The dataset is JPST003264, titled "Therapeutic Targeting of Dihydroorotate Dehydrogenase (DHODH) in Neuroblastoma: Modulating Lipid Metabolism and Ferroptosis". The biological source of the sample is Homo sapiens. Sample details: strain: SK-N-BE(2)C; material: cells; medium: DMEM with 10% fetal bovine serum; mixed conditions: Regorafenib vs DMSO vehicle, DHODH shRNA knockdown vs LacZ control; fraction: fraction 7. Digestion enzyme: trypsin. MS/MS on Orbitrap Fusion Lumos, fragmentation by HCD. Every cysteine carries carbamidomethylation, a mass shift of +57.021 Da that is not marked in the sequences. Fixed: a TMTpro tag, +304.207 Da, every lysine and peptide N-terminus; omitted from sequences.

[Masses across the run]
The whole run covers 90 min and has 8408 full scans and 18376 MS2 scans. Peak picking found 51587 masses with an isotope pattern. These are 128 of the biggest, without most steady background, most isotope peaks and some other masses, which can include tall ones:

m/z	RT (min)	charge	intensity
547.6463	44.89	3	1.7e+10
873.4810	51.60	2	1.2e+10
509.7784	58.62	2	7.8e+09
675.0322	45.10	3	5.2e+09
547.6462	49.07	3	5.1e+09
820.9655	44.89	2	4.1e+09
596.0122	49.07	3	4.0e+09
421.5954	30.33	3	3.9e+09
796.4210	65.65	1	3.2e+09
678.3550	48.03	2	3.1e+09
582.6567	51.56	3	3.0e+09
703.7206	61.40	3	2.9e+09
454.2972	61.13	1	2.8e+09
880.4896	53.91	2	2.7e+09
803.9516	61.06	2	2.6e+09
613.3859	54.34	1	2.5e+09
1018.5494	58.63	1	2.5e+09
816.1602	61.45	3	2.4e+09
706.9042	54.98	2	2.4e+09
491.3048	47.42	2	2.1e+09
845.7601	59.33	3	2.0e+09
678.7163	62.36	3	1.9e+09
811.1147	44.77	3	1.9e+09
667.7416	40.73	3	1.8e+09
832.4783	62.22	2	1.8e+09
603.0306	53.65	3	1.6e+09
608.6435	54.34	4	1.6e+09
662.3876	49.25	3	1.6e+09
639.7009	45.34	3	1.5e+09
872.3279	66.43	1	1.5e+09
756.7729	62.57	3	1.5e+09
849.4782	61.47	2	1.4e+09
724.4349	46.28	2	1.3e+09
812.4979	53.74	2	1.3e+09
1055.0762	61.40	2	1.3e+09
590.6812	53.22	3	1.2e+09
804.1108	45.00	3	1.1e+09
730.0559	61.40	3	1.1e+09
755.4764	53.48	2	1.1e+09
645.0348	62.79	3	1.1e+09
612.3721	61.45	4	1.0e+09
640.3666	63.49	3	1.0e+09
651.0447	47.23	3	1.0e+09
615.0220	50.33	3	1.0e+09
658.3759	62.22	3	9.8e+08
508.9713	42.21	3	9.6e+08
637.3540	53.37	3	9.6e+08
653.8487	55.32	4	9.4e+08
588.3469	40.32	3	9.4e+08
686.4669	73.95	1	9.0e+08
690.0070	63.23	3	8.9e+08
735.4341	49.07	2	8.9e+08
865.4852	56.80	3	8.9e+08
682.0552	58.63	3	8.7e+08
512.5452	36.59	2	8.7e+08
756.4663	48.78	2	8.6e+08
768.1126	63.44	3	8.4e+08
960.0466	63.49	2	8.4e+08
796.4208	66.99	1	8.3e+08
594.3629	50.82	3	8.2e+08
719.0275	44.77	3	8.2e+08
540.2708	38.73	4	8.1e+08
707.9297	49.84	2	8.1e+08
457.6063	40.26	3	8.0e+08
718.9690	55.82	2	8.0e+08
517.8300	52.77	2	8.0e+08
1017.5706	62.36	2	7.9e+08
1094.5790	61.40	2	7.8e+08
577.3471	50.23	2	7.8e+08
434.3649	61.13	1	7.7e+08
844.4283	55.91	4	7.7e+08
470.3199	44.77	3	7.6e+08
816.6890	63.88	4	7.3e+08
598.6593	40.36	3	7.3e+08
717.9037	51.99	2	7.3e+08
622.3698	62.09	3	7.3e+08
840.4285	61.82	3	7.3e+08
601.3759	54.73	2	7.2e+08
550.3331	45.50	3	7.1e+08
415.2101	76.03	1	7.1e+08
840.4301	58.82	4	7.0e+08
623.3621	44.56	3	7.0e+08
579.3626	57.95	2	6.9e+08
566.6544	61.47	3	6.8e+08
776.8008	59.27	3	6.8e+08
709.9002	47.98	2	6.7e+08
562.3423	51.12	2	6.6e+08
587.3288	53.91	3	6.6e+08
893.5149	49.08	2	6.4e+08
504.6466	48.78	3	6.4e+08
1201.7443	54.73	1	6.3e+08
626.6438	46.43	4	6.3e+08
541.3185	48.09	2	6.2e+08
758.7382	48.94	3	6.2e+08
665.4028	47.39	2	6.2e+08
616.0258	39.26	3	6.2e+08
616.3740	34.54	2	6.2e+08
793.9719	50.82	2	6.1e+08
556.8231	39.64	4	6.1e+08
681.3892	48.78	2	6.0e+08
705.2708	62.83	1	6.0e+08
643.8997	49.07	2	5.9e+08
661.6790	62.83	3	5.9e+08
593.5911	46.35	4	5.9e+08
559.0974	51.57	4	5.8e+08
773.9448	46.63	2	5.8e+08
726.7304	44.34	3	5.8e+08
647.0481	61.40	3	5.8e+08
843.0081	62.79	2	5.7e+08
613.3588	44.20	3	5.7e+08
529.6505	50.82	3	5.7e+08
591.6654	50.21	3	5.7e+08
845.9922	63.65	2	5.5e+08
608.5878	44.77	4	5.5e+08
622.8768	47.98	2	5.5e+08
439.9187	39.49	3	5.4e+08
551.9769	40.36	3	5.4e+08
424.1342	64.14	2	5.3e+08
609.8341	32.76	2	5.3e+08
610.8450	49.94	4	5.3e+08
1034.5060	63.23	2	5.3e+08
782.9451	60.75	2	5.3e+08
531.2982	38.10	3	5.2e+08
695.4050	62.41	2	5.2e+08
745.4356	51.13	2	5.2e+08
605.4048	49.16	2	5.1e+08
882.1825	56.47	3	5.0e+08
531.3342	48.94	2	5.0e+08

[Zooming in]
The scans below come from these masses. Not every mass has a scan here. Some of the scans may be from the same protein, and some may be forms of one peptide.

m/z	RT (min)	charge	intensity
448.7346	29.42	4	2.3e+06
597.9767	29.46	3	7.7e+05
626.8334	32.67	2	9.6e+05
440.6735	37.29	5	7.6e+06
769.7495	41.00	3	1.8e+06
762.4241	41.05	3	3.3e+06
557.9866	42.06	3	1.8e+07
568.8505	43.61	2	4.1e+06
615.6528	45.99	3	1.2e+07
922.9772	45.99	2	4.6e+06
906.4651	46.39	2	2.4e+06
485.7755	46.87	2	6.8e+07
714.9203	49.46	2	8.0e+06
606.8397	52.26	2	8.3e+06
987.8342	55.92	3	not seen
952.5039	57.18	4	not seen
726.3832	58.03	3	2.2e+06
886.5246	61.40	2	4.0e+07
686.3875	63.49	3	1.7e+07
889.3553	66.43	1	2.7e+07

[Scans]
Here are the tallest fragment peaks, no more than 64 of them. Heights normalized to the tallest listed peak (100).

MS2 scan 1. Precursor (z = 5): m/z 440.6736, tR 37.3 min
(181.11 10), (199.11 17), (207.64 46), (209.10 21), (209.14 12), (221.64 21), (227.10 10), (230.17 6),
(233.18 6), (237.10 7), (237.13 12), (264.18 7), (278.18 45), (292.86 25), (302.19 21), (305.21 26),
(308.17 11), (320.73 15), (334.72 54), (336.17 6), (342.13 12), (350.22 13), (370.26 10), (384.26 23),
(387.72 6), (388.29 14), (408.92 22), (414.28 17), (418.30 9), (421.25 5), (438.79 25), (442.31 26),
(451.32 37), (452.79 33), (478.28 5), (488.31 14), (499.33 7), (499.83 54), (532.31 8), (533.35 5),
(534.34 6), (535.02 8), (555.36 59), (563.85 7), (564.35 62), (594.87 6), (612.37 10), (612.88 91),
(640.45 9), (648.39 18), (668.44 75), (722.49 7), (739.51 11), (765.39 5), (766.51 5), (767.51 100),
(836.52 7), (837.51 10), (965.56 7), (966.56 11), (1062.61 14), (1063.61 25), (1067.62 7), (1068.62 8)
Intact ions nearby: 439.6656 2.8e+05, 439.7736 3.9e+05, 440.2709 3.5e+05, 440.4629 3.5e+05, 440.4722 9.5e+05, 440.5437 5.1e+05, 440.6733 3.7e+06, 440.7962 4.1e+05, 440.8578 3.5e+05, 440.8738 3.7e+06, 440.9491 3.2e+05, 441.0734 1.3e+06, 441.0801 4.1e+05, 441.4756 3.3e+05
Assignments: y(1) (451.32), y(2) 2+ (442.31), y(3) 2+ (499.83), y(4) 2+ (564.35), y(5) 2+ (612.88), y(5) 3+ (408.92), y(6) 2+ (648.39), y(7) 3+ (478.28), b(1) 2+ (221.64), b(2) (555.36), b(2) 2+ (278.18), b(3) (668.44), b(3) 2+ (334.72), b(4) (767.51), b(4) 2+ (384.26), b(5) 2+ (452.79), b(5) 3+ (302.19), b(6) 2+ (488.31), a(1) (414.28), a(3) (640.45), a(4) (739.51), internal HA-CO (181.11), internal PE-CO (199.11), internal HA (209.10), internal VH-CO (209.14), internal PE (227.10), internal VH (237.13), internal VHA (308.17), internal PED (342.13), internal LVH (350.22), internal LVHA (421.25), cleaved tag (305.21)
Call: HLLVHAPEDKK
Conf.: 0.99
Alternative assignments: none

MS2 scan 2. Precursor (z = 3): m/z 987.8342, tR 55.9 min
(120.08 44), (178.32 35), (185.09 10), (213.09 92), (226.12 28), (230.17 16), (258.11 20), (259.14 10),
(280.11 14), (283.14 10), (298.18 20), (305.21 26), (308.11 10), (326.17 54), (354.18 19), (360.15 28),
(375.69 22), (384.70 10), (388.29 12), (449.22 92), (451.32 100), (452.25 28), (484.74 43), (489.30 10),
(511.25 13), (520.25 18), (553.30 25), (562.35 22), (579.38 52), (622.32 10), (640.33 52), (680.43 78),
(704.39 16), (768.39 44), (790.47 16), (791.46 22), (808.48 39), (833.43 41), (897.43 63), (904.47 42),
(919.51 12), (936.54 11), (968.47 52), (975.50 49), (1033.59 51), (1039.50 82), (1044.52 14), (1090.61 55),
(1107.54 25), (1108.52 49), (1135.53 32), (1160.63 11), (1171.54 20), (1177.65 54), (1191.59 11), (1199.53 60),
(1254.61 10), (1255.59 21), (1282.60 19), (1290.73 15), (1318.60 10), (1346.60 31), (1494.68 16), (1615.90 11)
Assignments: y(1) (451.32), y(2) (579.38), y(3) (680.43), y(4) (808.48), y(5) (936.54), y(6) (1033.59), y(7) (1090.61), y(8) (1177.65), y(9) (1290.73), y(12) (1615.90), b(1) (452.25), b(2) (553.30), b(3) (640.33), b(4) (768.39), b(5) (897.43), b(6) (968.47), b(7) (1039.50), b(8) (1199.53), b(9) (1346.60), y(2)-NH3 (562.35), y(4)-H2O (790.47), y(4)-NH3 (791.46), y(5)-NH3 (919.51), b(2)-CH4SO (489.30), b(3)-H2O (622.32), b(4)-CH4SO (704.39), b(5)-CH4SO (833.43), b(6)-CH4SO (904.47), b(7)-CH4SO (975.50), b(8)-CH4SO (1135.53), b(9)-CH4SO (1282.60), b(11)-CH4SO (1494.68), a(8) (1171.54), a(9) (1318.60), internal PD-CO (185.09), internal PD (213.09), internal PQ (226.12), internal QE (258.11), internal CF-CO (280.11), internal GPQ (283.14), internal CF (308.11), internal PDI (326.17), internal PQQ (354.18), internal FPD (360.15), imm(F) (120.08), cleaved tag (305.21)
Call: M[+15.9949]TSQEAACFPDIISGPQQTQK
Conf.: 0.99
Alternative assignments: none

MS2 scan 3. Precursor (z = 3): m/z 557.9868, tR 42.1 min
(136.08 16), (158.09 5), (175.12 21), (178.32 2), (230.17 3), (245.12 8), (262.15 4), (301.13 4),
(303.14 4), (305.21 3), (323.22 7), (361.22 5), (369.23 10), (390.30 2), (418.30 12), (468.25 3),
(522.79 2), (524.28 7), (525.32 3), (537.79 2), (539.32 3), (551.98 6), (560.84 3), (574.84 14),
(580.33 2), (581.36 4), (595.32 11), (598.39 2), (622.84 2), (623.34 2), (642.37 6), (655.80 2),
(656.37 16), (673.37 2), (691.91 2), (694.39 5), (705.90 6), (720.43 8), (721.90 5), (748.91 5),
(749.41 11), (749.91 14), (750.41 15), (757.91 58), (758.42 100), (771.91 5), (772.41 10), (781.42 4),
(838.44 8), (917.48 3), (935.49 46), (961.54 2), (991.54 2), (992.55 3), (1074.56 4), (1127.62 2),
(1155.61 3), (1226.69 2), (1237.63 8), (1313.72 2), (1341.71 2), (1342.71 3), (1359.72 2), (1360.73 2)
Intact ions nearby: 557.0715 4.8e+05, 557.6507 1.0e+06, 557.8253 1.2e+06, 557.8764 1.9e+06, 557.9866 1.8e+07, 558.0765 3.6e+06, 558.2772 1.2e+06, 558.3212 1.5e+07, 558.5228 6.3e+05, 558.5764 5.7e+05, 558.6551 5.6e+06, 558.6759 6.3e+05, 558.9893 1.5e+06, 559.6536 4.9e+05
Assignments: y(1) (175.12), y(2) (262.15), y(3) (361.22), y(4) (524.28), y(5) (595.32), y(6) (694.39), y(7) (781.42), y(8) (838.44), y(9) (935.49), y(9) 2+ (468.25), b(1) (418.30), b(2) (581.36), b(3) 2+ (369.23), b(7) 2+ (539.32), b(8) 2+ (574.84), b(9) 2+ (656.37), b(10) 2+ (705.90), y(1)-NH3 (158.09), y(2)-NH3 (245.12), y(9)-H2O (917.48), y(10)-NH3 (1074.56), y(10)-NH3 2+ (537.79), y(11)-NH3 (1237.63), b(3)-NH3 (720.43), b(6)-NH3 (961.54), a(1) (390.30), parent-H2O 3+ (551.98), imm(Y) (136.08), cleaved tag (305.21)
Call: LYRPGSVAYVSR
Conf.: 0.99
Alternative assignments: none

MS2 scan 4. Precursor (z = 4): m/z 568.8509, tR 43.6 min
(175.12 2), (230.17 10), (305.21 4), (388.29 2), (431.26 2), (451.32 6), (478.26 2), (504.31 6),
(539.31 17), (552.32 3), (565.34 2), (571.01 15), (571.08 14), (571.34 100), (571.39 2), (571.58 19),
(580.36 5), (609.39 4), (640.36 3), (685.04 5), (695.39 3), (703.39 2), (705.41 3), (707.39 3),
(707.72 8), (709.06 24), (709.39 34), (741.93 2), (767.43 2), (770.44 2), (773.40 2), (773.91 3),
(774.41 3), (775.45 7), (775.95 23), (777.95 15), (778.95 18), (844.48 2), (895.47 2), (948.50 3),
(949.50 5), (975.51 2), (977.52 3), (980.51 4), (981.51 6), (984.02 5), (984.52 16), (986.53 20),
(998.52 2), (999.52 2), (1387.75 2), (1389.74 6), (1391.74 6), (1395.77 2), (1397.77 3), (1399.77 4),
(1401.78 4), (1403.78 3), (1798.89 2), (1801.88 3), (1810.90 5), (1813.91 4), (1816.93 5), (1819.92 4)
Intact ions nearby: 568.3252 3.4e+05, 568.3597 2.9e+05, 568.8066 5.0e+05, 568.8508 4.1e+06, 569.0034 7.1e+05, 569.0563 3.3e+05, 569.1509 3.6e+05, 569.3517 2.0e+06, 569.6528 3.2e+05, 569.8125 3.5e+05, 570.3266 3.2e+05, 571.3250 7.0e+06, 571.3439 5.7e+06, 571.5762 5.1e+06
Assignments: none made
Call: unassigned

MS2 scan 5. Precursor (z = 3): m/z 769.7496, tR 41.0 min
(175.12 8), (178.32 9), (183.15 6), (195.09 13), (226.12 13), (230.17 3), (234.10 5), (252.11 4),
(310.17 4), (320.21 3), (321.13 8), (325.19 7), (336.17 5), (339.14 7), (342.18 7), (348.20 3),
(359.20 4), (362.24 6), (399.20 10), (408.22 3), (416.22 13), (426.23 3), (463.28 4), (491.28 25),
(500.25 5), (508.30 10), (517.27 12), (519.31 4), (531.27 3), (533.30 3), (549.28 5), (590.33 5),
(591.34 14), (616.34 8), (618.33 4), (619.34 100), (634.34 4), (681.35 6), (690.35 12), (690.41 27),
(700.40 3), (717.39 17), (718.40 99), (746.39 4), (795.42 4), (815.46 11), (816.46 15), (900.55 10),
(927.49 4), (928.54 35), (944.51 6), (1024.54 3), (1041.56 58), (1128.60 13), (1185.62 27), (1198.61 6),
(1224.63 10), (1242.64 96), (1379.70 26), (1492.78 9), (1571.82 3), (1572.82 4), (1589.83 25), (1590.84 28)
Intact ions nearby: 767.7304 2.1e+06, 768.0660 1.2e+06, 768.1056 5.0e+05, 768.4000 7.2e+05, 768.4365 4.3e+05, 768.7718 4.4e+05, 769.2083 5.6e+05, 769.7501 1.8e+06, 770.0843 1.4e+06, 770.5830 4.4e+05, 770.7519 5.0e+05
Assignments: y(1) (175.12), y(3) (359.20), y(4) (416.22), y(5) (517.27), y(6) (616.34), y(7) (717.39), y(8) (816.46), y(9) (944.51), y(10) (1041.56), y(11) (1128.60), y(12) (1185.62), y(13) (1242.64), y(14) (1379.70), y(14) 2+ (690.35), y(15) (1492.78), y(16) (1589.83), y(16) 2+ (795.42), b(1) (362.24), b(2) (491.28), b(3) (619.34), b(4) (718.40), b(5) (815.46), b(6) (928.54), b(7) 2+ (533.30), b(9) 2+ (590.33), b(12) 2+ (746.39), y(3)-NH3 (342.18), y(4)-NH3 (399.20), y(5)-NH3 (500.25), y(9)-NH3 (927.49), y(10)-NH3 (1024.54), y(13)-H2O (1224.63), y(14)-H2O 2+ (681.35), y(16)-H2O (1571.82), b(4)-H2O (700.40), a(2) (463.28), a(3) (591.34), a(4) (690.41), a(6) (900.55), internal HG (195.09), internal PQ (226.12), internal HGG (252.11), internal QVP (325.19), internal HGGS (339.14), internal PLH (348.20), internal PQVT (426.23), internal PLHGGS (549.28), y(16)-H2O isotope (1572.82), y(16) isotope (1590.84)
Call: GEQVPLHGGSPQVTVTGPSR
Conf.: 0.99
Alternative assignments: none

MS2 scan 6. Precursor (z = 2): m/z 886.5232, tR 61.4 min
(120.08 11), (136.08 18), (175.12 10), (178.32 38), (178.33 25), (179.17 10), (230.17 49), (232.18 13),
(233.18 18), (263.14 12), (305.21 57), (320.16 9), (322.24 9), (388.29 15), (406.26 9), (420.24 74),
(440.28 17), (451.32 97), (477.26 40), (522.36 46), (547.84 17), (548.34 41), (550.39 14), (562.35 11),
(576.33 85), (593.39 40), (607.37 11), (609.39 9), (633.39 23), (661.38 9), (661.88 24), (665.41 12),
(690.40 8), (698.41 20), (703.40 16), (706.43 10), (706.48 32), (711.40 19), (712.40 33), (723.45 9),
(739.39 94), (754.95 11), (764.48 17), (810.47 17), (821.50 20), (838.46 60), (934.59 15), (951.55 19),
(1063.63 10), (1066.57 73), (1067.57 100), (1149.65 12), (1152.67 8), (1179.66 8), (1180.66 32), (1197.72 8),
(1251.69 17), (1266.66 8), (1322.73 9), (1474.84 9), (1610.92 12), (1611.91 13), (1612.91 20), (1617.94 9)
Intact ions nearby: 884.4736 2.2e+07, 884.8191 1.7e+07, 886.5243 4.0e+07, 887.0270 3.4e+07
Assignments: y(1) (451.32), y(2) (522.36), y(3) (593.39), y(4) (706.48), y(5) (821.50), y(6) (934.59), b(1) (420.24), b(2) (477.26), b(3) (576.33), b(4) (739.39), b(5) (838.46), b(6) (951.55), b(7) (1066.57), b(8) (1179.66), a(3) (548.34), a(4) (711.40), a(5) (810.47), internal VY (263.14), internal GVY (320.16), imm(Y) (136.08), cleaved tag (305.21)
Call: DGVYVLDLAAK
Conf.: 0.99
Alternative assignments: none

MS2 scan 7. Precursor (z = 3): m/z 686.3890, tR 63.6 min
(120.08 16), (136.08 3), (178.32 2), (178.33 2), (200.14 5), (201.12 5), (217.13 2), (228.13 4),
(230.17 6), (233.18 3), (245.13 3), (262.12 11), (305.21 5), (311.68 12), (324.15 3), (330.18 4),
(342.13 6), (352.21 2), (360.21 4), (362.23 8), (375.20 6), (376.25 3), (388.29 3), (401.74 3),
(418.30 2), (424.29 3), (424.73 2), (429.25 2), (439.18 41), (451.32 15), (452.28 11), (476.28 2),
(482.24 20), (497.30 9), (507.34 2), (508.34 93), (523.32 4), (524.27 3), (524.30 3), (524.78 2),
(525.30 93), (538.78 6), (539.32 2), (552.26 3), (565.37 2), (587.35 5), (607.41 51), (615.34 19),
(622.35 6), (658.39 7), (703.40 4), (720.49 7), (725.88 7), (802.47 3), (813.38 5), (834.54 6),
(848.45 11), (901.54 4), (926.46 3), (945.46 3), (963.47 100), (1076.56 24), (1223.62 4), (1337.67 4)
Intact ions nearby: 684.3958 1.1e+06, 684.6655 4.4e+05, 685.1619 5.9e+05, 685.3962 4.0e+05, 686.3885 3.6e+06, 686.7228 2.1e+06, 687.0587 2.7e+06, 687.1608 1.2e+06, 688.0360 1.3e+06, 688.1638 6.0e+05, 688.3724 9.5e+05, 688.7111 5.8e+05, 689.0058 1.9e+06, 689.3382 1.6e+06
Assignments: y(1) (451.32), y(2) (508.34), y(3) (607.41), y(4) (720.49), y(5) (834.54), b(1) (362.23), b(2) (525.30), b(3) (622.35), b(5) (848.45), b(6) (963.47), b(7) (1076.56), b(8) (1223.62), b(9) (1337.67), b(6)-H2O (945.46), a(2) (497.30), internal NL-CO (200.14), internal NL (228.13), internal FN (262.12), internal PPE (324.15), internal PED (342.13), internal IFN (375.20), internal PPED (439.18), internal PPEDI (552.26), imm(F) (120.08), imm(Y) (136.08), cleaved tag (305.21)
Call: GYPPEDIFNLVGK
Conf.: 0.99
Alternative assignments: none

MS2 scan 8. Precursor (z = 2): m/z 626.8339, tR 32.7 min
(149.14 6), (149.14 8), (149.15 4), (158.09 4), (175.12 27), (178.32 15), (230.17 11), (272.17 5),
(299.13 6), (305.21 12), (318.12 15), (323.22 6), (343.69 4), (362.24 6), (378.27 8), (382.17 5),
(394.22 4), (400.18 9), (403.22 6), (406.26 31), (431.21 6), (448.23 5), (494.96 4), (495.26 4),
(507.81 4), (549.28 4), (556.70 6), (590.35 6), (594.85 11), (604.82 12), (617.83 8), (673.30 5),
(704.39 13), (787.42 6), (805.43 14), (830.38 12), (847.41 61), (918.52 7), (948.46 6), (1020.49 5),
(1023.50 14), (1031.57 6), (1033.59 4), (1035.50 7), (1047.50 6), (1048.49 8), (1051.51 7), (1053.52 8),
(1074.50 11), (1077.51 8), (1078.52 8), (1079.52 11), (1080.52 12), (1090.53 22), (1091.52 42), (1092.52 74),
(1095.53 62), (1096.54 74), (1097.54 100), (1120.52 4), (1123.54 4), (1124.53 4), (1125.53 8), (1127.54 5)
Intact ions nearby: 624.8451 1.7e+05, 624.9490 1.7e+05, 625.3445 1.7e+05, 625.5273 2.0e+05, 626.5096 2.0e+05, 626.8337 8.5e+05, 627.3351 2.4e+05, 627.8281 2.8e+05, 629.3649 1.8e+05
Assignments: y(1) (175.12), y(3) (448.23), y(4) (549.28), y(7) (847.41), b(1) (406.26), b(3) (590.35), b(4) (704.39), b(5) (805.43), b(6) (918.52), y(1)-NH3 (158.09), y(2)-NH3 (318.12), y(3)-NH3 (431.21), y(7)-NH3 (830.38), b(5)-H2O (787.42), a(1) (378.27), parent-H2O 2+ (617.83), internal PSN (299.13), internal PSNT (400.18), internal PSNTLC (673.30), cleaved tag (305.21)
Call: TPSNTLCR
Conf.: 0.99
Alternative assignments: none

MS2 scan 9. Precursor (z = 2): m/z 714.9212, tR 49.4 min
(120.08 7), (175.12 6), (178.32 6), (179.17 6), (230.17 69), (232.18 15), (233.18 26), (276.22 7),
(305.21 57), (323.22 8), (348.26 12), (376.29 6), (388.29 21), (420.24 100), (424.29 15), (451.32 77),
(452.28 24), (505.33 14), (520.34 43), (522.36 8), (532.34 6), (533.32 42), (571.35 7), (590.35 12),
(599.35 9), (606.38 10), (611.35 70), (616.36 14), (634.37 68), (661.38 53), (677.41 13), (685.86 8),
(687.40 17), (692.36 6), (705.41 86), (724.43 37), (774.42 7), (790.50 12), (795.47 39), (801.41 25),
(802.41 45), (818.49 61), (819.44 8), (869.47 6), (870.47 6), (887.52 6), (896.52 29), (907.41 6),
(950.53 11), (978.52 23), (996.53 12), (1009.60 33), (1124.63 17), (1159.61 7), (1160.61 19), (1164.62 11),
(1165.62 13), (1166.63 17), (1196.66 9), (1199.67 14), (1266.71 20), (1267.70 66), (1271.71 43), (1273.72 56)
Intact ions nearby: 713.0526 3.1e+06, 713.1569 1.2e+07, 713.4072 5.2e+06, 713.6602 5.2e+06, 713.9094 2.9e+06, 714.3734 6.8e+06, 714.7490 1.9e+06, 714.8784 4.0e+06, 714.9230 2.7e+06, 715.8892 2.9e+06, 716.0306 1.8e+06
Assignments: y(1) (451.32), y(2) (611.35), y(3) (724.43), y(4) (795.47), y(5) (896.52), y(6) (1009.60), b(1) (420.24), b(2) (533.32), b(3) (634.37), b(4) (705.41), b(5) (818.49), b(6) (978.52), b(3)-H2O (616.36), b(4)-H2O (687.40), a(2) (505.33), a(3) (606.38), a(4) (677.41), a(5) (790.50), a(6) (950.53), cleaved tag (305.21)
Call: DLTALCK
Conf.: 0.99
Alternative assignments: none

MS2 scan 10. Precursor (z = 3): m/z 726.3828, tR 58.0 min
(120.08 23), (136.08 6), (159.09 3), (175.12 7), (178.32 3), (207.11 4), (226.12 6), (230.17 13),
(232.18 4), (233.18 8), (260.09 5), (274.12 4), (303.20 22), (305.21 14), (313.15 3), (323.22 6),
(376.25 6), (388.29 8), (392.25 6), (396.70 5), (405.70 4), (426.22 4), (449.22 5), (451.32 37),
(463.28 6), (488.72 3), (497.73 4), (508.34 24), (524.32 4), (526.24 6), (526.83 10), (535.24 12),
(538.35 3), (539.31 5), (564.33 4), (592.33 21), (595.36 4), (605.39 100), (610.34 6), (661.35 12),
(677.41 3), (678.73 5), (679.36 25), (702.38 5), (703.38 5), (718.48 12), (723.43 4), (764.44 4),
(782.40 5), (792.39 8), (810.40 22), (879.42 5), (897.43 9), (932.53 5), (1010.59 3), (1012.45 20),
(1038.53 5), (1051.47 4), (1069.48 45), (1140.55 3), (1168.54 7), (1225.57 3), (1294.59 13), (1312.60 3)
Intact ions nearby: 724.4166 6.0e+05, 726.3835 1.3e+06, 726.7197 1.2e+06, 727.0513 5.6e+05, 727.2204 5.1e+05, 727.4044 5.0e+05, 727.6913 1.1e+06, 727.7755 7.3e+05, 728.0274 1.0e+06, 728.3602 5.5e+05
Assignments: y(1) (451.32), y(2) (508.34), y(3) (605.39), y(3) 2+ (303.20), y(4) (718.48), b(1) (392.25), b(2) (463.28), b(3) (592.33), b(4) (679.36), b(5) (810.40), b(6) (897.43), b(7) (1012.45), b(8) (1069.48), b(9) (1168.54), b(10) (1225.57), b(11) (1312.60), b(4)-H2O (661.35), b(5)-H2O (792.39), b(6)-H2O (879.42), b(8)-H2O (1051.47), b(11)-H2O (1294.59), a(3) (564.33), a(5) (782.40), a(9) (1140.55), internal SDG (260.09), imm(F) (120.08), cleaved tag (305.21)
Call: SAESMSDGVGSFLPGK
Conf.: 0.99
Alternative assignments: none

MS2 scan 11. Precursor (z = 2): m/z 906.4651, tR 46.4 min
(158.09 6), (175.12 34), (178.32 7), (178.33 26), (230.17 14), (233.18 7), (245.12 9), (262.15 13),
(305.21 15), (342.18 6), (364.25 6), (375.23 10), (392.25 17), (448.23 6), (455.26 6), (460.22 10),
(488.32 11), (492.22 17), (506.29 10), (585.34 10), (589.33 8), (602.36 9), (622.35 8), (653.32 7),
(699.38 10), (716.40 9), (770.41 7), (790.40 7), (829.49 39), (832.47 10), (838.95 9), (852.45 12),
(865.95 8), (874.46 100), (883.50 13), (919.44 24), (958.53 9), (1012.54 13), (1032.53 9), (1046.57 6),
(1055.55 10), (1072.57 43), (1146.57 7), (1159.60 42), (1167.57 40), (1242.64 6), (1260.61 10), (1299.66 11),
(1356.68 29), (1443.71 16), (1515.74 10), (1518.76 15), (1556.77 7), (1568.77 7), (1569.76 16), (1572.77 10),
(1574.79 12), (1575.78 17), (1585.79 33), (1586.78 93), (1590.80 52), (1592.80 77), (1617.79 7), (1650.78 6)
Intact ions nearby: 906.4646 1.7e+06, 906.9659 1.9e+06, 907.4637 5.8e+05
Assignments: y(1) (175.12), y(2) (262.15), y(3) (375.23), y(4) (488.32), y(5) (602.36), y(6) (716.40), y(7) (829.49), y(8) (958.53), y(9) (1072.57), y(10) (1159.60), b(1) (392.25), b(3) (506.29), b(4) (653.32), y(1)-NH3 (158.09), y(2)-NH3 (245.12), y(5)-NH3 (585.34), y(6)-NH3 (699.38), y(9)-NH3 (1055.55), y(11)-CH4SO (1242.64), y(12)-CH4SO (1299.66), y(13)-CH4SO (1356.68), b(4)-CH4SO (589.33), b(6)-CH4SO (790.40), b(7)-CH4SO (919.44), b(8)-CH4SO (1032.53), b(9)-CH4SO (1146.57), b(10)-CH4SO (1260.61), a(1) (364.25), parent-CH4SO 2+ (874.46), internal LNN (342.18), internal LNNI (455.26), cleaved tag (305.21)
Call: SGGM[+15.9949]SNELNNIISR
Conf.: 0.99
Alternative assignments: none

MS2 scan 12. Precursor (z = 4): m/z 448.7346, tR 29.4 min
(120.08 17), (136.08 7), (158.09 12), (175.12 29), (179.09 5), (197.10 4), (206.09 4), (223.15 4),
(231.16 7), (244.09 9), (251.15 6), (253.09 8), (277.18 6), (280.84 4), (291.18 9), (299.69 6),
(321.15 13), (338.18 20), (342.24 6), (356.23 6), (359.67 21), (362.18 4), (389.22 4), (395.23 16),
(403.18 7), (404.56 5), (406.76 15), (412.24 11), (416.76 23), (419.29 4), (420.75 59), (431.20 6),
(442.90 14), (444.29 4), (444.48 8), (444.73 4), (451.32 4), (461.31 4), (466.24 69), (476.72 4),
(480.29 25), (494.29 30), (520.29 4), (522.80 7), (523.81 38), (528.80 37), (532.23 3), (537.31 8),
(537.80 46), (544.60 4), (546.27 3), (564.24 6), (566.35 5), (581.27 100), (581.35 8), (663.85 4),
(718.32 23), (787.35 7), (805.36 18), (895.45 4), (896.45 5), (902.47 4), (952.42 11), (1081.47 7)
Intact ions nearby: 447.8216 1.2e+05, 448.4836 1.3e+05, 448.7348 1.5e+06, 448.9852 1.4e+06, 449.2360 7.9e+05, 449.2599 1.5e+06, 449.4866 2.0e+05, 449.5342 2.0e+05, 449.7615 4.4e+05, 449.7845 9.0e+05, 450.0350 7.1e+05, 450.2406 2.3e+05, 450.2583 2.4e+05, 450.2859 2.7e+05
Assignments: y(1) (175.12), y(2) (338.18), y(3) (466.24), y(4) (581.27), y(5) (718.32), y(5) 2+ (359.67), y(6) (805.36), y(6) 2+ (403.18), y(7) (952.42), y(7) 2+ (476.72), y(8) (1081.47), b(1) (461.31), b(1) 2+ (231.16), b(2) 2+ (299.69), b(3) 2+ (356.23), b(4) 2+ (420.75), b(4) 3+ (280.84), b(5) 2+ (494.29), b(6) 2+ (537.80), b(7) 3+ (404.56), b(8) 2+ (663.85), b(8) 3+ (442.90), y(1)-NH3 (158.09), y(2)-NH3 (321.15), y(4)-NH3 (564.24), y(6)-H2O (787.35), y(8)-H2O 2+ (532.23), b(2)-NH3 (581.35), b(2)-NH3 2+ (291.18), b(4)-NH3 2+ (412.24), b(6)-H2O 2+ (528.80), parent-NH3 4+ (444.48), internal HL-CO (223.15), internal DQ (244.09), internal HL (251.15), internal HD (253.09), imm(F) (120.08), imm(Y) (136.08), parent-NH3 4+ isotope (444.73)
Call: RHLEFSHDQYR
Conf.: 0.99
Alternative assignments: none

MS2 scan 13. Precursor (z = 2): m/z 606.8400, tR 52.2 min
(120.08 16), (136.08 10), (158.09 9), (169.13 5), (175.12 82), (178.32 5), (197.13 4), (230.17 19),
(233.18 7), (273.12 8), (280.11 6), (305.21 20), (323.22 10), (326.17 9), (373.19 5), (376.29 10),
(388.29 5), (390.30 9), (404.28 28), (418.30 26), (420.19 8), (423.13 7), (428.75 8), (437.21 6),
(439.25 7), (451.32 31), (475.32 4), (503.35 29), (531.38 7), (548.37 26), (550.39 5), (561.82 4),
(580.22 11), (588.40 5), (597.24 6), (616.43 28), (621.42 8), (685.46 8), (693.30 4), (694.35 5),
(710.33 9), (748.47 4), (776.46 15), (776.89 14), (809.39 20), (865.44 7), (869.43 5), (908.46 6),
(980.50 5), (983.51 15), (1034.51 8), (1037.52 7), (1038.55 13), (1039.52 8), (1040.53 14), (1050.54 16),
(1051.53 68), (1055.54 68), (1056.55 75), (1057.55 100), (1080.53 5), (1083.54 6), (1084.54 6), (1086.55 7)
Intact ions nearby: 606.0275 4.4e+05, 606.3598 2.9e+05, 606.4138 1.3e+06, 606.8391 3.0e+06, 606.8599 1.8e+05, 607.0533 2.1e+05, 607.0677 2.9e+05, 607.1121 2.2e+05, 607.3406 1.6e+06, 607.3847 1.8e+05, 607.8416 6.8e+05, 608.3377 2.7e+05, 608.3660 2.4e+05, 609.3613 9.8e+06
Assignments: y(1) (175.12), y(3) (437.21), y(4) (597.24), y(5) (710.33), y(6) (809.39), b(1) (404.28), b(2) (503.35), b(3) (616.43), b(4) (776.46), b(6) (1038.55), y(1)-NH3 (158.09), y(2)-NH3 (273.12), y(3)-NH3 (420.19), y(4)-NH3 (580.22), y(5)-NH3 (693.30), a(1) (376.29), a(4) (748.47), internal VLC (373.19), internal CFD (423.13), imm(F) (120.08), cleaved tag (305.21)
Call: VVLCFDR
Conf.: 0.99
Alternative assignments: none

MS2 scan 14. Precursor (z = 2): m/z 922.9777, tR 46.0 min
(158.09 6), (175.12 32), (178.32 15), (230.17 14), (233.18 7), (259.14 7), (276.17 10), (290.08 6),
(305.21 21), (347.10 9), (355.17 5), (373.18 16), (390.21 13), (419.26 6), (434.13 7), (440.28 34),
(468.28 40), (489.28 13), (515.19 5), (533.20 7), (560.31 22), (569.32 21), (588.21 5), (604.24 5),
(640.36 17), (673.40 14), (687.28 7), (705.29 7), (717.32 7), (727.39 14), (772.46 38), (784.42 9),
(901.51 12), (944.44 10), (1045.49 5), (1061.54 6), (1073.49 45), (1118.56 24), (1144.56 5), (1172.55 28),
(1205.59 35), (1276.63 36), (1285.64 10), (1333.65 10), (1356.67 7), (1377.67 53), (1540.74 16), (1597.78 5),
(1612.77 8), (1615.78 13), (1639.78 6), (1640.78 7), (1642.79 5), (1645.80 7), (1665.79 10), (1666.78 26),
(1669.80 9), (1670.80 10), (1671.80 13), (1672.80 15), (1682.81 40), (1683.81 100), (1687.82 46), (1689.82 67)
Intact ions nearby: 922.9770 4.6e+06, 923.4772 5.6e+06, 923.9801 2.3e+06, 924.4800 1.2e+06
Assignments: y(1) (175.12), y(2) (276.17), y(3) (390.21), y(4) (489.28), y(5) (560.31), y(6) (673.40), y(7) (772.46), y(8) (901.51), y(9) (1061.54), y(10) (1118.56), y(11) (1205.59), y(12) (1276.63), y(13) (1377.67), b(1) (468.28), b(2) (569.32), b(3) (640.36), b(4) (727.39), b(5) (784.42), b(6) (944.44), b(7) (1073.49), b(8) (1172.55), b(9) (1285.64), b(10) (1356.67), y(1)-NH3 (158.09), y(2)-NH3 (259.14), y(3)-NH3 (373.18), a(1) (440.28), a(7) (1045.49), a(8) (1144.56), internal CE (290.08), internal GCE (347.10), internal SGCE (434.13), cleaved tag (305.21)
Call: YTASGCEVIAVNTR
Conf.: 0.99
Alternative assignments: none

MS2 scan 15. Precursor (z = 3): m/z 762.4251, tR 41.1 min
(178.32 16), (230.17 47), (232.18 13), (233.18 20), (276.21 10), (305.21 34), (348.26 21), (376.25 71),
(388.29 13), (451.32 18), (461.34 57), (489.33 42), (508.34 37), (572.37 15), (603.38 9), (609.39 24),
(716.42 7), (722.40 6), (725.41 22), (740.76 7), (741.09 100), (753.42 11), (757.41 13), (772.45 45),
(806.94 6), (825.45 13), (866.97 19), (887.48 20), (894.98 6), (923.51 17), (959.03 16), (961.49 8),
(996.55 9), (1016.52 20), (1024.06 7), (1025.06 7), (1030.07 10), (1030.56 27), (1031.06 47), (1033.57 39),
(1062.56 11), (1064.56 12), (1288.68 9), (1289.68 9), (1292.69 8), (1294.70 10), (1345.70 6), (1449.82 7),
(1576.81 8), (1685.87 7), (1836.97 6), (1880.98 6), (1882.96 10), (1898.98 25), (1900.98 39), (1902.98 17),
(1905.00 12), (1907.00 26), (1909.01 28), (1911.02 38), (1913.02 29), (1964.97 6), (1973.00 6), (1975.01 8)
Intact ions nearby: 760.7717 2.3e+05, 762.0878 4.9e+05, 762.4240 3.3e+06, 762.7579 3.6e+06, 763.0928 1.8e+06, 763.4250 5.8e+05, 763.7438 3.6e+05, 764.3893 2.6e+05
Assignments: y(1) (451.32), y(2) (508.34), y(3) (609.39), y(4) (772.45), y(5) (887.48), y(6) (1016.52), y(8) 2+ (753.42), y(10) 2+ (825.45), b(1) (376.25), b(2) (489.33), b(9) 2+ (757.41), b(3)-CH4SO (572.37), b(5)-CH4SO (716.42), b(9)-CH4SO (1449.82), a(1) (348.26), a(2) (461.34), parent-CH4SO 3+ (741.09), cleaved tag (305.21)
Call: AIM[+15.9949]GSGKEDYTGK
Conf.: 0.99
Alternative assignments: none

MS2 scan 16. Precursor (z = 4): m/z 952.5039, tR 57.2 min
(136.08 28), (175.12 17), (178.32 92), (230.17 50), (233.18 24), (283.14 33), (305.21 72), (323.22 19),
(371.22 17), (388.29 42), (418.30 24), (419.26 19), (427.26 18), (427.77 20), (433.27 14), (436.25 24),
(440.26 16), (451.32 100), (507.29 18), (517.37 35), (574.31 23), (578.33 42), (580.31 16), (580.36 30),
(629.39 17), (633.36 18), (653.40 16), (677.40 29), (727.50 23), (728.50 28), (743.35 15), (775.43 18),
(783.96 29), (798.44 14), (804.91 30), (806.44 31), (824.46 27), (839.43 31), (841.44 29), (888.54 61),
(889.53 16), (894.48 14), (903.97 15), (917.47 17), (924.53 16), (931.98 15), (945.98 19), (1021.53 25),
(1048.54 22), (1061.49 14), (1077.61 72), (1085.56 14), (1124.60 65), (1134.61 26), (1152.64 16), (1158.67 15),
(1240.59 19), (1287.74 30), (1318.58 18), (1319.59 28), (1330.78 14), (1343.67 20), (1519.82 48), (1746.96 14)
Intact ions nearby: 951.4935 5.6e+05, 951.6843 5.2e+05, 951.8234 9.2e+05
Assignments: none made
Call: no peptide assigned

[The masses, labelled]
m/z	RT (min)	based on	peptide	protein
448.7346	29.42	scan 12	RHLEFSHDQYR	NANS
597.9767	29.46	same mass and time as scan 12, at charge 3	RHLEFSHDQYR	NANS
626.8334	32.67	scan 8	TPSNTLCR	GAB2
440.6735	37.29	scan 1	HLLVHAPEDKK	ACLY
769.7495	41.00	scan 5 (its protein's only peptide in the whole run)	GEQVPLHGGSPQVTVTGPSR	MLXIP (rests on one peptide)
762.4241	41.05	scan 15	AIM[+15.9949]GSGKEDYTGK	SMS
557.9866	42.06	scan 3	LYRPGSVAYVSR	ACLY
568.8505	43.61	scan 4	no label	-
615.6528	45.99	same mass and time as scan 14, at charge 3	YTASGCEVIAVNTR	KDM1A
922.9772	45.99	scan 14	YTASGCEVIAVNTR	KDM1A
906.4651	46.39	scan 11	SGGM[+15.9949]SNELNNIISR	ACLY
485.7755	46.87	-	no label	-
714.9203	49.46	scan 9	DLTALCK	KDM1A
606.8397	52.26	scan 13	VVLCFDR	KDM1A
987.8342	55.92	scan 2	M[+15.9949]TSQEAACFPDIISGPQQTQK	KDM1A
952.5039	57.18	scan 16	no label	-
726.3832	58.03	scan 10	SAESMSDGVGSFLPGK	GAB2
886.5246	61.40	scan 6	DGVYVLDLAAK	ACLY
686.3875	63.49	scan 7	GYPPEDIFNLVGK	NANS
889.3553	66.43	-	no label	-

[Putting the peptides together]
- Scans 1, 3, 6 and 11: 4 peptides of ATP-citrate synthase (ACLY, P53396). These scans cover residues 168-178, 210-220 and 651-676 of its 1101 residues.
- Scans 2, 9, 13 and 14: 4 peptides of Lysine-specific histone demethylase 1A (KDM1A, O60341). These scans cover residues 188-208, 486-492, 595-608 and 662-668 of its 852 residues.
- Scans 7 and 12: 2 peptides of N-acetylneuraminate-9-phosphate synthase (NANS, Q9NR45). These scans cover residues 86-96 and 321-333 of its 359 residues.
- Scans 8 and 10: 2 peptides of GRB2-associated-binding protein 2 (GAB2, Q9UQC2). These scans cover residues 297-304 and 422-437 of its 676 residues.